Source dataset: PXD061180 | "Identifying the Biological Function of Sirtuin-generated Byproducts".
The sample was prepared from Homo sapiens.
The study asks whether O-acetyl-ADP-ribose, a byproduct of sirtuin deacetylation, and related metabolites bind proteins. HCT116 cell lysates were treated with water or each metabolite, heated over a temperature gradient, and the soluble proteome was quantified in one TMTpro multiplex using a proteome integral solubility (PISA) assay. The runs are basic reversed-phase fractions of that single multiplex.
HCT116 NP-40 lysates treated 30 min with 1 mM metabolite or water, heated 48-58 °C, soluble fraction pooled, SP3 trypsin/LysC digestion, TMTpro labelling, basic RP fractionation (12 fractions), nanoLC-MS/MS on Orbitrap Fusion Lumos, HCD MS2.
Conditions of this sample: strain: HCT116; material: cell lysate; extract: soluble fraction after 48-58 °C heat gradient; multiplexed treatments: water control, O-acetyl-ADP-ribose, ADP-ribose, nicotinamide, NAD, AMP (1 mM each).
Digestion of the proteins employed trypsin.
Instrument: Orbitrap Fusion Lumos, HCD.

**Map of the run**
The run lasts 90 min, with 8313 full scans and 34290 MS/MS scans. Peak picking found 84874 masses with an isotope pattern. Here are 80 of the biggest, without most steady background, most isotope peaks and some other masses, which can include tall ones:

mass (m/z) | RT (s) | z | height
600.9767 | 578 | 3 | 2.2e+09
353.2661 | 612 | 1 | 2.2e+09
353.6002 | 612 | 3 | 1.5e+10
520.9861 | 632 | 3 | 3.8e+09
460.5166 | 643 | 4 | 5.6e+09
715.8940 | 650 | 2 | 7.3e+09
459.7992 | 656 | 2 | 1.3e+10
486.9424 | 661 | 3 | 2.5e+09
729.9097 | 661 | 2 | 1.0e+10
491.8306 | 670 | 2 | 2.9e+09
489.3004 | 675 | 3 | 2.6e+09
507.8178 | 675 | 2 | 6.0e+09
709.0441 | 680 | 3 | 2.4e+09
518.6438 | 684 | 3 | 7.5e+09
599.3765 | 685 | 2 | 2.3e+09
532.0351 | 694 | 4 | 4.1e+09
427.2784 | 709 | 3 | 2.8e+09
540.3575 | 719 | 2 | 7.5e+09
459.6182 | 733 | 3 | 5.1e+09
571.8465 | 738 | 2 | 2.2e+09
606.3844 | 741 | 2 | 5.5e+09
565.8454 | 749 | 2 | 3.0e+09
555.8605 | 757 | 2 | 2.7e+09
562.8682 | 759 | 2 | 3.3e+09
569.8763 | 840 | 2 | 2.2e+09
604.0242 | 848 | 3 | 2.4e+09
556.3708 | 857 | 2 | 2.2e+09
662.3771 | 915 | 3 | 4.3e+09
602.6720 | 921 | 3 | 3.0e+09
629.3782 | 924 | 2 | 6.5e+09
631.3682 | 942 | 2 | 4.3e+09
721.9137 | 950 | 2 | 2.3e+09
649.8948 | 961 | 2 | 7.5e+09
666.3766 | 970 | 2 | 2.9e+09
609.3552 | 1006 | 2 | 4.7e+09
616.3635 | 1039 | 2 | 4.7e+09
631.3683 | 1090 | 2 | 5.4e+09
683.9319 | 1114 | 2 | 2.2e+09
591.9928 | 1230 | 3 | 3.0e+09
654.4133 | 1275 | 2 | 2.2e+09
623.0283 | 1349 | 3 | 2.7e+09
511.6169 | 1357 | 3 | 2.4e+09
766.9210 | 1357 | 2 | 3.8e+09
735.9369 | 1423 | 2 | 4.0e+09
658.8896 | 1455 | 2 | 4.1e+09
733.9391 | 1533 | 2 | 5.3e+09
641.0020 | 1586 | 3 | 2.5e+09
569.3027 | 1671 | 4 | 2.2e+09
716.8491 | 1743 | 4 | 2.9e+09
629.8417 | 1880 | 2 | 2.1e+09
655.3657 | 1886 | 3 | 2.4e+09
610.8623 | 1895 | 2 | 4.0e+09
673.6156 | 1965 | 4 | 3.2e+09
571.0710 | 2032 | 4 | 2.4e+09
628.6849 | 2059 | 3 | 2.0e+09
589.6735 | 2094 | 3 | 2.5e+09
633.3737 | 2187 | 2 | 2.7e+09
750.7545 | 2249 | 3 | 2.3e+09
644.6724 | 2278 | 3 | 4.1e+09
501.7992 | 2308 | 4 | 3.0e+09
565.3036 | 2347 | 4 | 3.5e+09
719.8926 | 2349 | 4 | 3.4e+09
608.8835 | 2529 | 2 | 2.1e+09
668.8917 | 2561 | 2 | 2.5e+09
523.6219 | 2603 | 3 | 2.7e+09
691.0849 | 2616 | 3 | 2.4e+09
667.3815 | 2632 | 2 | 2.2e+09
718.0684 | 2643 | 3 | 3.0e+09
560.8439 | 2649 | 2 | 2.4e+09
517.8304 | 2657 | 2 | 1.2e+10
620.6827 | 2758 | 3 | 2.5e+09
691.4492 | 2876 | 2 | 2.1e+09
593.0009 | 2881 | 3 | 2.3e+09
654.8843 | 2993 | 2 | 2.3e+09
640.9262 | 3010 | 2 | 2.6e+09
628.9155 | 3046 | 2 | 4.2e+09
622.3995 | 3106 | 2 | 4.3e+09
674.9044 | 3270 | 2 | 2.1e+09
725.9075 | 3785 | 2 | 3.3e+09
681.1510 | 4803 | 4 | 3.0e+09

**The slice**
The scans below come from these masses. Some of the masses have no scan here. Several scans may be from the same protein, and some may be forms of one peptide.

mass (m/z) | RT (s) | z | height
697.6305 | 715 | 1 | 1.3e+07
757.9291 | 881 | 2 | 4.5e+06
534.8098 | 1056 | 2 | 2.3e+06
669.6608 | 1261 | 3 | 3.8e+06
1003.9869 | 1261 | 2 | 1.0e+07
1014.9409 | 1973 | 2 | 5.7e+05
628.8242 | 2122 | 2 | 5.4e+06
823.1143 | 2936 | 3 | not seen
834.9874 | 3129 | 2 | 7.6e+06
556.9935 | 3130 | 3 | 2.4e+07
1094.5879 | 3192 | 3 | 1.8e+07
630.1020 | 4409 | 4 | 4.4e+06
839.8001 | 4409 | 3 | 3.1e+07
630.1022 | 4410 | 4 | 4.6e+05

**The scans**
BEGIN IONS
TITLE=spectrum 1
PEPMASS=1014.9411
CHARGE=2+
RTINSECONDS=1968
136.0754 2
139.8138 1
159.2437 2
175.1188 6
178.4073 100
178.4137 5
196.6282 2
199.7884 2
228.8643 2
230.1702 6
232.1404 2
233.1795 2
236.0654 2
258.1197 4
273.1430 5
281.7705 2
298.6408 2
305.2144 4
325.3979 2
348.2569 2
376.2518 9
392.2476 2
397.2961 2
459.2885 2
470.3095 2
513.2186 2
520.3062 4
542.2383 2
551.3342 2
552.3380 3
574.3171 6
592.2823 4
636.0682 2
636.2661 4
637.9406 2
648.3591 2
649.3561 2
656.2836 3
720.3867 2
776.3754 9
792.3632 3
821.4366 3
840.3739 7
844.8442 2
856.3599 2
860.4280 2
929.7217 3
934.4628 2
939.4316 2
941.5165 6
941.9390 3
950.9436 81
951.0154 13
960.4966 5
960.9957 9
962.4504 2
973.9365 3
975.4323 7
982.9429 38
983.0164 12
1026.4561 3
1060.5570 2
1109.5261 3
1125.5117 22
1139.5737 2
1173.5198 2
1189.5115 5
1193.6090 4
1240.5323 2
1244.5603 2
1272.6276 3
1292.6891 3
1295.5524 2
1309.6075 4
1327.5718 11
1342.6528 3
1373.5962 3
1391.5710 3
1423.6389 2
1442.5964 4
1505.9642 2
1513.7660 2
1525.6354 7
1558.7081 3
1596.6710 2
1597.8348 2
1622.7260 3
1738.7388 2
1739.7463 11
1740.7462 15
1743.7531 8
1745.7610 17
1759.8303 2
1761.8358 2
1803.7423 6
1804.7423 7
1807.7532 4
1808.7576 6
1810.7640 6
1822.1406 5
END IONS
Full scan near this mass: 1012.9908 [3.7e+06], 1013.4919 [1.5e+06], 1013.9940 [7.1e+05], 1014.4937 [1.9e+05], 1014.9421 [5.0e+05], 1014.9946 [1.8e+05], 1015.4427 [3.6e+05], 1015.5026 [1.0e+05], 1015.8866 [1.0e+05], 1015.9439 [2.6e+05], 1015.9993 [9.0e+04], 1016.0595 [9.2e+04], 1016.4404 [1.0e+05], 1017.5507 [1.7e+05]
Peak assignments: {"y1 +R": 175.1188, "y2 +G": 232.1404, "y4 +YM[+15.9949]": 542.2383, "y5 +N": 656.2836, "y7 +AE": 856.3599, "y9 +WF": 1189.5115, "y11 +SD": 1391.5710, "b1 +[+304.2071]-A": 376.2518, "b5": 840.3739, "b6 +W": 1026.4561, "b7 +F": 1173.5198, "b8 +A": 1244.5603, "b9 +E": 1373.5962, "y5-CH4SO": 592.2823, "y7-CH4SO": 792.3632, "y8-CH4SO": 939.4316, "y9-CH4SO": 1125.5117, "y10-CH4SO": 1240.5323, "y11-CH4SO": 1327.5718, "y12-CH4SO": 1442.5964, "b2-CH4SO": 459.2885, "b3-CH4SO": 574.3171, "b5-CH4SO": 776.3754, "b6-CH4SO": 962.4504, "b7-CH4SO": 1109.5261, "b9-CH4SO": 1309.6075, "b10-CH4SO": 1423.6389, "a1": 348.2569, "prec-CH4SO^2": 982.9429, "immonium Y": 136.0754, "whole tag": 305.2144}
Possible sequences:
1. [+304.2071]-AM[+15.9949]DSDWFAENYM[+15.9949]GR: high, 90%
Source protein: Trifunctional enzyme subunit beta, mitochondrial (HADHB, P55084)

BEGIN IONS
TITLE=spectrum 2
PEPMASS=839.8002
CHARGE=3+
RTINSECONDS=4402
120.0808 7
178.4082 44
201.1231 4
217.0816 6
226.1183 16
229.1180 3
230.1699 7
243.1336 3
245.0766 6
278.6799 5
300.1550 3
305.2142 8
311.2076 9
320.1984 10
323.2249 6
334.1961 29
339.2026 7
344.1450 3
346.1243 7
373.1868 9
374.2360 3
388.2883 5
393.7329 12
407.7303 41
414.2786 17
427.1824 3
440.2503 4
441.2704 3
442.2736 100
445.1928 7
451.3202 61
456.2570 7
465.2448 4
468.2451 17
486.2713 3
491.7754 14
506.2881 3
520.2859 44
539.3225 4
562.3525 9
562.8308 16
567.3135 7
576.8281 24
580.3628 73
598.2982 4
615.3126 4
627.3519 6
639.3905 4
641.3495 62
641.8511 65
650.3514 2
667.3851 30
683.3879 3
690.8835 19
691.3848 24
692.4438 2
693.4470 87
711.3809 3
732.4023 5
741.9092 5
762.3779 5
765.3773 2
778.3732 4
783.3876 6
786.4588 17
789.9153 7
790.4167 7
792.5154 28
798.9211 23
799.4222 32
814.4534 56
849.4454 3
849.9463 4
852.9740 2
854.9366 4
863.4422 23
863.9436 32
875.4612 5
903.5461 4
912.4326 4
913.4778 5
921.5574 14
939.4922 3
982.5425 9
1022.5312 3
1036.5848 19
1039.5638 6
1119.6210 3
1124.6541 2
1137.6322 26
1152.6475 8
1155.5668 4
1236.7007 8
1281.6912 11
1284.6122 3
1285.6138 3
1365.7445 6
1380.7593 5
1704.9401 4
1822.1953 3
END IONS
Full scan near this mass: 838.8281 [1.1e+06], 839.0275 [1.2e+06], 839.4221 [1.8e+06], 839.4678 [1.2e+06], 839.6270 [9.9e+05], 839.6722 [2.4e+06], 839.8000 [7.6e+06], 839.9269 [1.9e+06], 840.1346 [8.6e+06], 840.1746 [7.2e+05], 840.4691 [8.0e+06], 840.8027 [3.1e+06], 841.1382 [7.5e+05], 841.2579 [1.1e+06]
Peak assignments: {"y1 +K[+304.2071]": 451.3202, "y2 +E": 580.3628, "y3 +L": 693.4470, "y4 +V": 792.5154, "y5 +E": 921.5574, "y6 +D": 1036.5848, "y7 +T": 1137.6322, "y8 +V": 1236.7007, "y9 +E": 1365.7445, "b1 +[+304.2071]-H": 442.2736, "b2 +P": 539.3225, "b3 +Q": 667.3851, "b3^2": 334.1961, "b4 +F": 814.4534, "b4^2": 407.7303, "b5^2 +P": 456.2570, "b6 +A": 982.5425, "b6^2": 491.7754, "b7 +G": 1039.5638, "b7^2": 520.2859, "b8 +L": 1152.6475, "b8^2": 576.8281, "b9 +E": 1281.6912, "b9^2": 641.3495, "b10 +V": 1380.7593, "b10^2": 690.8835, "b12^2 +TD": 798.9211, "b13^2 +E": 863.4422, "y2-H2O": 562.3525, "y5-H2O": 903.5461, "y7-H2O": 1119.6210, "b7-NH3": 1022.5312, "b11-H2O^2": 732.4023, "b12-H2O^2": 789.9153, "b13-NH3^2": 854.9366, "a1": 414.2786, "a3": 639.3905, "a4": 786.4588, "a8": 1124.6541, "internal VT": 201.1231, "internal TD": 217.0816, "internal PQ": 226.1183, "internal EV": 229.1180, "internal LE": 243.1336, "internal DE": 245.0766, "internal GLE": 300.1550, "internal PAGL": 339.2026, "internal DEV": 344.1450, "internal TDE": 346.1243, "internal PQF": 373.1868, "internal EVTD": 445.1928, "internal PAGLE": 468.2451, "internal PAGLEV": 567.3135, "internal PQFPAG": 598.2982, "immonium F": 120.0808, "whole tag": 305.2142, "b9^2+i": 641.8511, "b10^2+i": 691.3848, "b12-H2O^2+i": 790.4167, "b12^2+i": 799.4222, "b13^2+i": 863.9436}
Possible sequences:
1. [+304.2071]-HPQFPAGLEVTDEVLEK[+304.2071]: very high, 99%
Source protein: Huntingtin-interacting protein 1-related protein (HIP1R, O75146)

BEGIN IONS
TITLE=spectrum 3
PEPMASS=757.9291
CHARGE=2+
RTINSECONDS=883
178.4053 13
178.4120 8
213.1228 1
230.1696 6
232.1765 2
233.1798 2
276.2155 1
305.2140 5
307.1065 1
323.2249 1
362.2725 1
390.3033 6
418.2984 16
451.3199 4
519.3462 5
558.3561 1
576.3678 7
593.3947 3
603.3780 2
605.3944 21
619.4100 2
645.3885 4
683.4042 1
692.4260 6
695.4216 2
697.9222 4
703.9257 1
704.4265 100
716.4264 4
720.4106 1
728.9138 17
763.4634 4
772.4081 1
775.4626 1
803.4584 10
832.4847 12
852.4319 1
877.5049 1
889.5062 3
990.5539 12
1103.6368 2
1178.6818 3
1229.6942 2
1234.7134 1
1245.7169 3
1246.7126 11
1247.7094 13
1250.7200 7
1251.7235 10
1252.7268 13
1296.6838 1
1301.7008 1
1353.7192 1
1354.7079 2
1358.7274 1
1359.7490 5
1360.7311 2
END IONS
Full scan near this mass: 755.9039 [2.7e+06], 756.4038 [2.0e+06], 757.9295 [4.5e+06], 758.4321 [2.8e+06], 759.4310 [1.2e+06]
Peak assignments: -
Possible sequences: not identified

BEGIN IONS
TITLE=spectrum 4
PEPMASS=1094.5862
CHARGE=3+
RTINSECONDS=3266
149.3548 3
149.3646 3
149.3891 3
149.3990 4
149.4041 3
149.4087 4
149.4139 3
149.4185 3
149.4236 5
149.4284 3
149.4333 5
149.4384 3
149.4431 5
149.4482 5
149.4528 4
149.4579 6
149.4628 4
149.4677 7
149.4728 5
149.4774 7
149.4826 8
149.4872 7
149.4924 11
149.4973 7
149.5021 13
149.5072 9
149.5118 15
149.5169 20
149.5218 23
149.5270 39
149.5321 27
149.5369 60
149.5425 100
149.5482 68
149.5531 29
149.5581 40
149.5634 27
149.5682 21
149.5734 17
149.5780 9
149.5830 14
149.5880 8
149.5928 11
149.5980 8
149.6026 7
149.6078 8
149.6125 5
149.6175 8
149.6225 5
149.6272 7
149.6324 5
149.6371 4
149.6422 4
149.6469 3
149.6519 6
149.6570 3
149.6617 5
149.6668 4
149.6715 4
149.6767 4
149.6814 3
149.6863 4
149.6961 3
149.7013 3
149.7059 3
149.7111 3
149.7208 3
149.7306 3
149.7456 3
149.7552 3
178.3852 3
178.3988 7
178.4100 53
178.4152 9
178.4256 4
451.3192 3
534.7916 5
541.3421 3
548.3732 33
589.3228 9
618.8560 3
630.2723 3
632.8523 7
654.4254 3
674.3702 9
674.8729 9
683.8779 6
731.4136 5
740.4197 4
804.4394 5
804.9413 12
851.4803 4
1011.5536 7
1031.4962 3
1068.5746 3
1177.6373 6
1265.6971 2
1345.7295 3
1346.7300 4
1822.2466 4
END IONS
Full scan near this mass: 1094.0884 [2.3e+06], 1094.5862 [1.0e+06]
Peak assignments: {"y1 +K[+304.2071]": 451.3192, "y2 +P": 548.3732, "y5 +TSD": 851.4803, "y9": 1177.6373, "y9^2": 589.3228, "y11 +PA": 1345.7295, "b2 +[+304.2071]-VH": 541.3421, "b3 +I": 654.4254, "b6 +QND": 1011.5536, "b7 +G": 1068.5746, "b7^2": 534.7916, "b9^2 +PV": 632.8523, "b12^2 +TIE": 804.4394, "b10-H2O^2": 674.3702, "b10-H2O^2+i": 674.8729, "y11+i": 1346.7300}
Possible sequences:
1. [+304.2071]-VHIQNDGPVTIELESPAPGTATSDPK[+304.2071]: high, 85%
2. none of these: very low, 15%
Source protein: D-aminoacyl-tRNA deacylase 1 (DTD1, Q8TEA8)

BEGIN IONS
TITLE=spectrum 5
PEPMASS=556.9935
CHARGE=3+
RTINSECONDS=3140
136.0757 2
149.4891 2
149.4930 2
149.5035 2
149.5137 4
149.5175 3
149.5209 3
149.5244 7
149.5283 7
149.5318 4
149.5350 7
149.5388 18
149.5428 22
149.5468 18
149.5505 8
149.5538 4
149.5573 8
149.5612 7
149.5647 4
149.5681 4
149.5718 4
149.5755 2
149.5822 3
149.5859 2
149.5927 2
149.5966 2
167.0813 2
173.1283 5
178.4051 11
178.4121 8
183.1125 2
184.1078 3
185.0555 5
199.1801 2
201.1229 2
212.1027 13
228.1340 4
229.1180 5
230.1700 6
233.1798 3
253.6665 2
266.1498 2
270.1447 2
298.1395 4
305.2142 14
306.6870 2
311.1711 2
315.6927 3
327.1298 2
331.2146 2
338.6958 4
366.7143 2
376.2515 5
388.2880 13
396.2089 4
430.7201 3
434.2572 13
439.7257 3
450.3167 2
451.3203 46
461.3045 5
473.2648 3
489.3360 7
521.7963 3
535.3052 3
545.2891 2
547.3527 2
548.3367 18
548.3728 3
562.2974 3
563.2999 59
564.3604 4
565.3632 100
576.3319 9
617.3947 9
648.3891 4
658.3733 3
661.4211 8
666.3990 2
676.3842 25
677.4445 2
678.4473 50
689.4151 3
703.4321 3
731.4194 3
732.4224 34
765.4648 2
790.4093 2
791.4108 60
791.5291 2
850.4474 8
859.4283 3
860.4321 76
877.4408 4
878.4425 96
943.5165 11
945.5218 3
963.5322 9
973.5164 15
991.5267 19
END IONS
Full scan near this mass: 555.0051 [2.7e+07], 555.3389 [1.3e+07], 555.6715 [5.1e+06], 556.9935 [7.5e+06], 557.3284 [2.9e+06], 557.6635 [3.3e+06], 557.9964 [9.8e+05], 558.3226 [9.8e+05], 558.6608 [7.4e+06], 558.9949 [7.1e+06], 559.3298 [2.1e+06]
Peak assignments: {"y1 +K[+304.2071]": 451.3203, "y2 +N": 565.3632, "y3 +L": 678.4473, "y4 +I": 791.5291, "b1 +[+304.2071]-E": 434.2572, "b2 +E": 563.2999, "b3 +I": 676.3842, "b4 +D": 791.4108, "b5 +S": 878.4425, "b6 +I": 991.5267, "y2-H2O": 547.3527, "y2-NH3": 548.3367, "y3-NH3": 661.4211, "y3-NH3^2": 331.2146, "b2-H2O": 545.2891, "b3-H2O": 658.3733, "b5-H2O": 860.4321, "b6-H2O": 973.5164, "a2": 535.3052, "a3": 648.3891, "a5": 850.4474, "a6": 963.5322, "internal SI-CO": 173.1283, "internal SI-H2O": 183.1125, "internal SI": 201.1229, "internal LN": 228.1340, "internal ID": 229.1180, "whole tag": 305.2142}
Possible sequences:
1. [+304.2071]-EEIDSILNK[+304.2071]: very high, 99%
Source protein: Spermine synthase (SMS, P52788)

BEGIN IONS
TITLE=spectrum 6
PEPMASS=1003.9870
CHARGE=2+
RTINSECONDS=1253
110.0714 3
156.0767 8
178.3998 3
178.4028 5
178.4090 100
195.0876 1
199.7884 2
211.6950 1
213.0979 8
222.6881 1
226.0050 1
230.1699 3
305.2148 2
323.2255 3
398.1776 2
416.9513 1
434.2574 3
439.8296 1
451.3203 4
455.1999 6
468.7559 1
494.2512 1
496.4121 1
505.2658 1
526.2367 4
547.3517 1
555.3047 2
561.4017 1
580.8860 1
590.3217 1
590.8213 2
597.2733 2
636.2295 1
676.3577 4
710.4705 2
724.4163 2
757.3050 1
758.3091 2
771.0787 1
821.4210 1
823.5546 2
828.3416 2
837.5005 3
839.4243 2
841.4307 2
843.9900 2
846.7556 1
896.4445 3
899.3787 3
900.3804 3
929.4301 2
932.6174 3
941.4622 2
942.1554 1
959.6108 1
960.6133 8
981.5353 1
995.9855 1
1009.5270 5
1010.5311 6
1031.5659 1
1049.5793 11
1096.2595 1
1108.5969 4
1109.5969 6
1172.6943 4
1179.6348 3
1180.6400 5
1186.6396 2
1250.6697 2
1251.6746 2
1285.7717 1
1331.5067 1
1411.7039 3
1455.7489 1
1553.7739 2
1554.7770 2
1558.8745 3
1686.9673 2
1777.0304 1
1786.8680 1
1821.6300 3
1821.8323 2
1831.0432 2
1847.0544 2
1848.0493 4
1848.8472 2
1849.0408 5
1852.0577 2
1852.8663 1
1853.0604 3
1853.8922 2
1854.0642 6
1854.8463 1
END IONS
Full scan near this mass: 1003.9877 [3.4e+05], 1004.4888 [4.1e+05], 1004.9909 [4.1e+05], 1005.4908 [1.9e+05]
Peak assignments: {"y1 +H": 156.0767, "y2 +G": 213.0979, "y4 +GQ": 398.1776, "y5 +G": 455.1999, "y6 +A": 526.2367, "y7 +A": 597.2733, "y8 +C[+57.0215]": 757.3050, "y9 +A": 828.3416, "y10 +A": 899.3787, "b1 +[+304.2071]-E": 434.2574, "b4 +GGQ": 676.3577, "b5 +Y": 839.4243, "b6 +G": 896.4445, "b7 +L": 1009.5270, "b8 +V": 1108.5969, "b9 +A": 1179.6348, "b10 +A": 1250.6697, "y2-H2O": 195.0876, "a7": 981.5353, "immonium H": 110.0714, "whole tag": 305.2148, "y10+i": 900.3804, "b7+i": 1010.5311, "b10+i": 1251.6746}
Possible sequences:
1. [+304.2071]-EGGQYGLVAAC[+57.0215]AAGGQGH: very high, 99%
Source protein: Trifunctional enzyme subunit beta, mitochondrial (HADHB, P55084)

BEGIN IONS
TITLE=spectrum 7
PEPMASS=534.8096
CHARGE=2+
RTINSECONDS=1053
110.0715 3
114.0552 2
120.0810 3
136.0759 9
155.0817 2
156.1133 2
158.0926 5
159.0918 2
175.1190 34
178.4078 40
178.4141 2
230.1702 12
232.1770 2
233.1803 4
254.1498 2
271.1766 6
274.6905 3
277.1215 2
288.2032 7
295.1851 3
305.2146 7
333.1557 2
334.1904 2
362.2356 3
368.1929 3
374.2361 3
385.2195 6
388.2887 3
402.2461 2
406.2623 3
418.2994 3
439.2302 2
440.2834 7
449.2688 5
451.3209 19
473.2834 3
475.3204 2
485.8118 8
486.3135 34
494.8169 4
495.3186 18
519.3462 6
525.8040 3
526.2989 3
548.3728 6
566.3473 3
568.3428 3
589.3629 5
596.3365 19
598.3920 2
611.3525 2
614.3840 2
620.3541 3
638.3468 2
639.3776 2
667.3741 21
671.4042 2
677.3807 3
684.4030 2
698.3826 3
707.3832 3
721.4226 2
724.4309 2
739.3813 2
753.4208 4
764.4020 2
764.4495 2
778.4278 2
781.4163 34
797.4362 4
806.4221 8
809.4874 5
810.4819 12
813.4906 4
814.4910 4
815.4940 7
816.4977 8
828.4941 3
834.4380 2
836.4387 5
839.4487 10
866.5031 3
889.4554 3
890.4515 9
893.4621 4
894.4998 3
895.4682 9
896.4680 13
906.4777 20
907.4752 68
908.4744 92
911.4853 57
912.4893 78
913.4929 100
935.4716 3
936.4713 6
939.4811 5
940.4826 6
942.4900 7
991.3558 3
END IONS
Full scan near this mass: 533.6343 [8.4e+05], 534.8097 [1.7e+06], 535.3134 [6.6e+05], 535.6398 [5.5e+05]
Peak assignments: {"y1 +R": 175.1190, "y2 +L": 288.2032, "y3 +N": 402.2461, "y4 +A": 473.2834, "y5 +F": 620.3541, "y6 +S": 707.3832, "b1 +[+304.2071]-G": 362.2356, "b2 +S": 449.2688, "b3 +F": 596.3365, "b4 +A": 667.3741, "b5 +N": 781.4163, "b6 +L": 894.4998, "y1-NH3": 158.0926, "y2-NH3": 271.1766, "y3-NH3": 385.2195, "a3": 568.3428, "a4": 639.3776, "a5": 753.4208, "a6": 866.5031, "prec-H2O^2": 525.8040, "prec-NH3^2": 526.2989, "immonium F": 120.0810, "whole tag": 305.2146}
Possible sequences:
1. [+304.2071]-GSFANLR: very high, 99%
Source protein: Spermine synthase (SMS, P52788)

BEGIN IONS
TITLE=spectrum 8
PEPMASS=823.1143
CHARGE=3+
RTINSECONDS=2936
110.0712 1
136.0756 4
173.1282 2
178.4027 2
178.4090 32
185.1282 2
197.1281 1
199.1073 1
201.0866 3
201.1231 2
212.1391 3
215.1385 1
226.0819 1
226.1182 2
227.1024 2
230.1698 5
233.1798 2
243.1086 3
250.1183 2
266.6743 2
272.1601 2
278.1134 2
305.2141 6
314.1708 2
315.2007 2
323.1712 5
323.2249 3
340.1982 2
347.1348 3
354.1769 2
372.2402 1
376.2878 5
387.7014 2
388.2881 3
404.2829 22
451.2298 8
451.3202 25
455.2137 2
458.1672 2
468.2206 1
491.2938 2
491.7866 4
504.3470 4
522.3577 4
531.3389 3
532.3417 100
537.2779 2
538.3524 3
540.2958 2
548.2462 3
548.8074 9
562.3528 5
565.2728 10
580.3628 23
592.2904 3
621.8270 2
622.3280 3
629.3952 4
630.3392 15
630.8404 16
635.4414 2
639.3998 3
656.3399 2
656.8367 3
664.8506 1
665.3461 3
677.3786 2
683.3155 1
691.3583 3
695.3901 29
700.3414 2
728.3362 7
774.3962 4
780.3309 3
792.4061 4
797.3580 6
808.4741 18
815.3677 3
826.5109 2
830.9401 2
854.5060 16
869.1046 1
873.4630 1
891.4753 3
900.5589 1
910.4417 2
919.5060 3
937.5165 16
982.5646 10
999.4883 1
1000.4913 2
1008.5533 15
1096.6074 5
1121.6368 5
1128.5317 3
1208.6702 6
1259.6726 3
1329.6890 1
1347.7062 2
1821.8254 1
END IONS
Peak assignments: {"y1 +K[+304.2071]": 451.3202, "y2 +E": 580.3628, "y3 +D": 695.3901, "y4 +L": 808.4741, "y5 +E": 937.5165, "y6 +A": 1008.5533, "y7 +L": 1121.6368, "y8 +S": 1208.6702, "b1 +[+304.2071]-V": 404.2829, "b2 +Q": 532.3417, "b3 +P": 629.3952, "b5 +PQ": 854.5060, "b6 +Q": 982.5646, "b7 +N": 1096.6074, "b8 +Y": 1259.6726, "y2-H2O": 562.3528, "y3-H2O": 677.3786, "y5-H2O": 919.5060, "a1": 376.2878, "a2": 504.3470, "a5": 826.5109, "internal SL-CO": 173.1282, "internal LA": 185.1282, "internal AE": 201.0866, "internal SL": 201.1231, "internal QP": 226.1182, "internal QN": 243.1086, "internal NY-CO": 250.1183, "internal SLA": 272.1601, "internal NY": 278.1134, "internal LAE": 314.1708, "internal QPP": 323.1712, "internal PQQ": 354.1769, "internal QPPQ": 451.2298, "internal PQQN": 468.2206, "internal PPQQN": 565.2728, "internal PPQQNY": 728.3362, "immonium Y": 136.0756, "whole tag": 305.2141}
Possible sequences:
1. [+304.2071]-VQPPQQNYSLAELDEK[+304.2071]: very high, 99%
Source protein: MAP3K12-binding inhibitory protein 1 (MBIP, Q9NS73)

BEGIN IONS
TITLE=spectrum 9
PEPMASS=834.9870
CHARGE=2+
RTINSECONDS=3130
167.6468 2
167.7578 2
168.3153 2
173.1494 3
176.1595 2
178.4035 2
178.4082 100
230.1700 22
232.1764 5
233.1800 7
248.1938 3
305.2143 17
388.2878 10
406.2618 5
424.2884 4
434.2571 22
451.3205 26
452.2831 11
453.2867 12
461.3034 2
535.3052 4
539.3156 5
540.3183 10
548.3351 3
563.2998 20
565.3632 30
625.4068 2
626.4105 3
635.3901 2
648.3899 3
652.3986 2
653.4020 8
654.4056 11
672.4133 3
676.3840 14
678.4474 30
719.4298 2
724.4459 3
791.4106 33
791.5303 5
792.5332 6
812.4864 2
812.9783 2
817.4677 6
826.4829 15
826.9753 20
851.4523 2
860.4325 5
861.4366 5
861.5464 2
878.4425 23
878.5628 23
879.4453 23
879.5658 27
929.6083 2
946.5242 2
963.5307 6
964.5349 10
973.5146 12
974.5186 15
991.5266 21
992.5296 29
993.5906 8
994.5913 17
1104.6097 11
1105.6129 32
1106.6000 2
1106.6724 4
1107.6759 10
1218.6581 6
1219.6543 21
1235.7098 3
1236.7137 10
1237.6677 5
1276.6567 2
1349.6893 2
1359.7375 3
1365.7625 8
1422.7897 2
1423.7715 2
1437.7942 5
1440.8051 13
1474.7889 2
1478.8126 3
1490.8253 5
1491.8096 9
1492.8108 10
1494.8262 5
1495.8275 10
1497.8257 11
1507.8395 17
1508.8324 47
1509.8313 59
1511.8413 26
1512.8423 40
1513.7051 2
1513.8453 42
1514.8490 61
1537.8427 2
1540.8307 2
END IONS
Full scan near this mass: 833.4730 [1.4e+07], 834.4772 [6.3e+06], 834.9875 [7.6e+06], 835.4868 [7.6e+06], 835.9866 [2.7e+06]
Same neutral mass as scan 5, in a different charge state and at about the same time. The peaks in common include scan 5's b3, b4, b5, b6, y1, y2, y3 and y4.
Peak assignments: {"y1 +K[+304.2071]": 451.3205, "y2 +N": 565.3632, "y3 +L": 678.4474, "y4 +I": 791.5303, "y5 +S": 878.5628, "y6 +D": 993.5906, "y7 +I": 1106.6724, "y8 +E": 1235.7098, "b1 +[+304.2071]-E": 434.2571, "b2 +E": 563.2998, "b3 +I": 676.3840, "b4 +D": 791.4106, "b5 +S": 878.4425, "b6 +I": 991.5266, "b7 +L": 1104.6097, "b8 +N": 1218.6581, "y2-NH3": 548.3351, "b5-H2O": 860.4325, "b6-H2O": 973.5146, "a1": 406.2618, "a2": 535.3052, "a3": 648.3899, "a6": 963.5307, "whole tag": 305.2143, "b5+i": 879.4453, "b6-H2O+i": 974.5186}
Possible sequences:
1. [+304.2071]-EEIDSILNK[+304.2071]: very high, 99%
Source protein: Spermine synthase (SMS, P52788)

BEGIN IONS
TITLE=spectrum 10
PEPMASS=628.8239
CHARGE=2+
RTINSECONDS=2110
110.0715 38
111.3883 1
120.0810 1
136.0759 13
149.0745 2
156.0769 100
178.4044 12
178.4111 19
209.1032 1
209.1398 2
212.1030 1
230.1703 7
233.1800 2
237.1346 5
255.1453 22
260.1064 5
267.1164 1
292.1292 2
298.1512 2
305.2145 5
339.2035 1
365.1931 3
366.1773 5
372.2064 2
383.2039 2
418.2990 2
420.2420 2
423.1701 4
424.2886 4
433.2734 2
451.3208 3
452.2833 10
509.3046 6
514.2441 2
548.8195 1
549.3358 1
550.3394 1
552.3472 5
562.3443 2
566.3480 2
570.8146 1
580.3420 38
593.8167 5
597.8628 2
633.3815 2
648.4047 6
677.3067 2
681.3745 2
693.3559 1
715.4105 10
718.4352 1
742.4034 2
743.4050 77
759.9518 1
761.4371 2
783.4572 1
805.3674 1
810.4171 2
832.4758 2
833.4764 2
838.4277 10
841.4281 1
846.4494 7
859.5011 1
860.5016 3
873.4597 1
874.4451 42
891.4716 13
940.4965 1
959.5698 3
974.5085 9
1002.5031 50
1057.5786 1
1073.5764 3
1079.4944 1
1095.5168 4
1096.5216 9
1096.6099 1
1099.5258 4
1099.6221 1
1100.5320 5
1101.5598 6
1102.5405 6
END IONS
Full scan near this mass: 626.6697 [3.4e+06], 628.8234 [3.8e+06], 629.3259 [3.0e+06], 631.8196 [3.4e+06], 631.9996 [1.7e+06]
Peak assignments: {"y1 +H": 156.0769, "y2 +V": 255.1453, "y3 +Q": 383.2039, "y4 +M": 514.2441, "y5 +Y": 677.3067, "y7 +GA": 805.3674, "b1 +[+304.2071]-F": 452.2833, "b2 +G": 509.3046, "b3 +A": 580.3420, "b4 +Y": 743.4050, "b5 +M": 874.4451, "b6 +Q": 1002.5031, "y2-H2O": 237.1346, "y3-H2O": 365.1931, "y3-NH3": 366.1773, "a1": 424.2886, "a3": 552.3472, "a4": 715.4105, "a5": 846.4494, "a6": 974.5085, "internal MQ": 260.1064, "internal GAY": 292.1292, "internal YMQ": 423.1701, "immonium H": 110.0715, "immonium F": 120.0810, "immonium Y": 136.0759, "whole tag": 305.2145}
Possible sequences:
1. [+304.2071]-FGAYMQVH: very high, 99%
Source protein: D-aminoacyl-tRNA deacylase 1 (DTD1, Q8TEA8)

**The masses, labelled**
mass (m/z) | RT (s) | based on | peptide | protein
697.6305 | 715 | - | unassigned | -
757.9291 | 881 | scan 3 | unassigned | -
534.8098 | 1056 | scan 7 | [+304.2071]-GSFANLR | SMS
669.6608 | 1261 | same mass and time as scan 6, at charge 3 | [+304.2071]-EGGQYGLVAAC[+57.0215]AAGGQGH | HADHB
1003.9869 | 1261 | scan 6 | [+304.2071]-EGGQYGLVAAC[+57.0215]AAGGQGH | HADHB
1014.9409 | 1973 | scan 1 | [+304.2071]-AM[+15.9949]DSDWFAENYM[+15.9949]GR | HADHB
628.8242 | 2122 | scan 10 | [+304.2071]-FGAYMQVH | DTD1
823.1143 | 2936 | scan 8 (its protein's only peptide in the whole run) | [+304.2071]-VQPPQQNYSLAELDEK[+304.2071] | MBIP (rests on one peptide)
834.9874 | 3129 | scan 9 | [+304.2071]-EEIDSILNK[+304.2071] | SMS
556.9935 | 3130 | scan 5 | [+304.2071]-EEIDSILNK[+304.2071] | SMS
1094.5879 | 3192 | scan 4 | [+304.2071]-VHIQNDGPVTIELESPAPGTATSDPK[+304.2071] | DTD1
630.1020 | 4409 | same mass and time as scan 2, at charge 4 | [+304.2071]-HPQFPAGLEVTDEVLEK[+304.2071] | HIP1R
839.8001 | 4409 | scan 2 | [+304.2071]-HPQFPAGLEVTDEVLEK[+304.2071] | HIP1R
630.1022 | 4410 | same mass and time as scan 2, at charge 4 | [+304.2071]-HPQFPAGLEVTDEVLEK[+304.2071] | HIP1R

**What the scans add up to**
- Scans 1 and 6: 2 peptides of Trifunctional enzyme subunit beta, mitochondrial (HADHB, P55084). These scans cover residues 392-405 and 448-465 of its 474 residues.
- Scans 4 and 10: 2 peptides of D-aminoacyl-tRNA deacylase 1 (DTD1, Q8TEA8). These scans cover residues 127-158 of its 209 residues.
- Scans 5, 7 and 9: 2 peptides of Spermine synthase (SMS, P52788). These scans cover residues 56-62 and 84-92 of its 366 residues.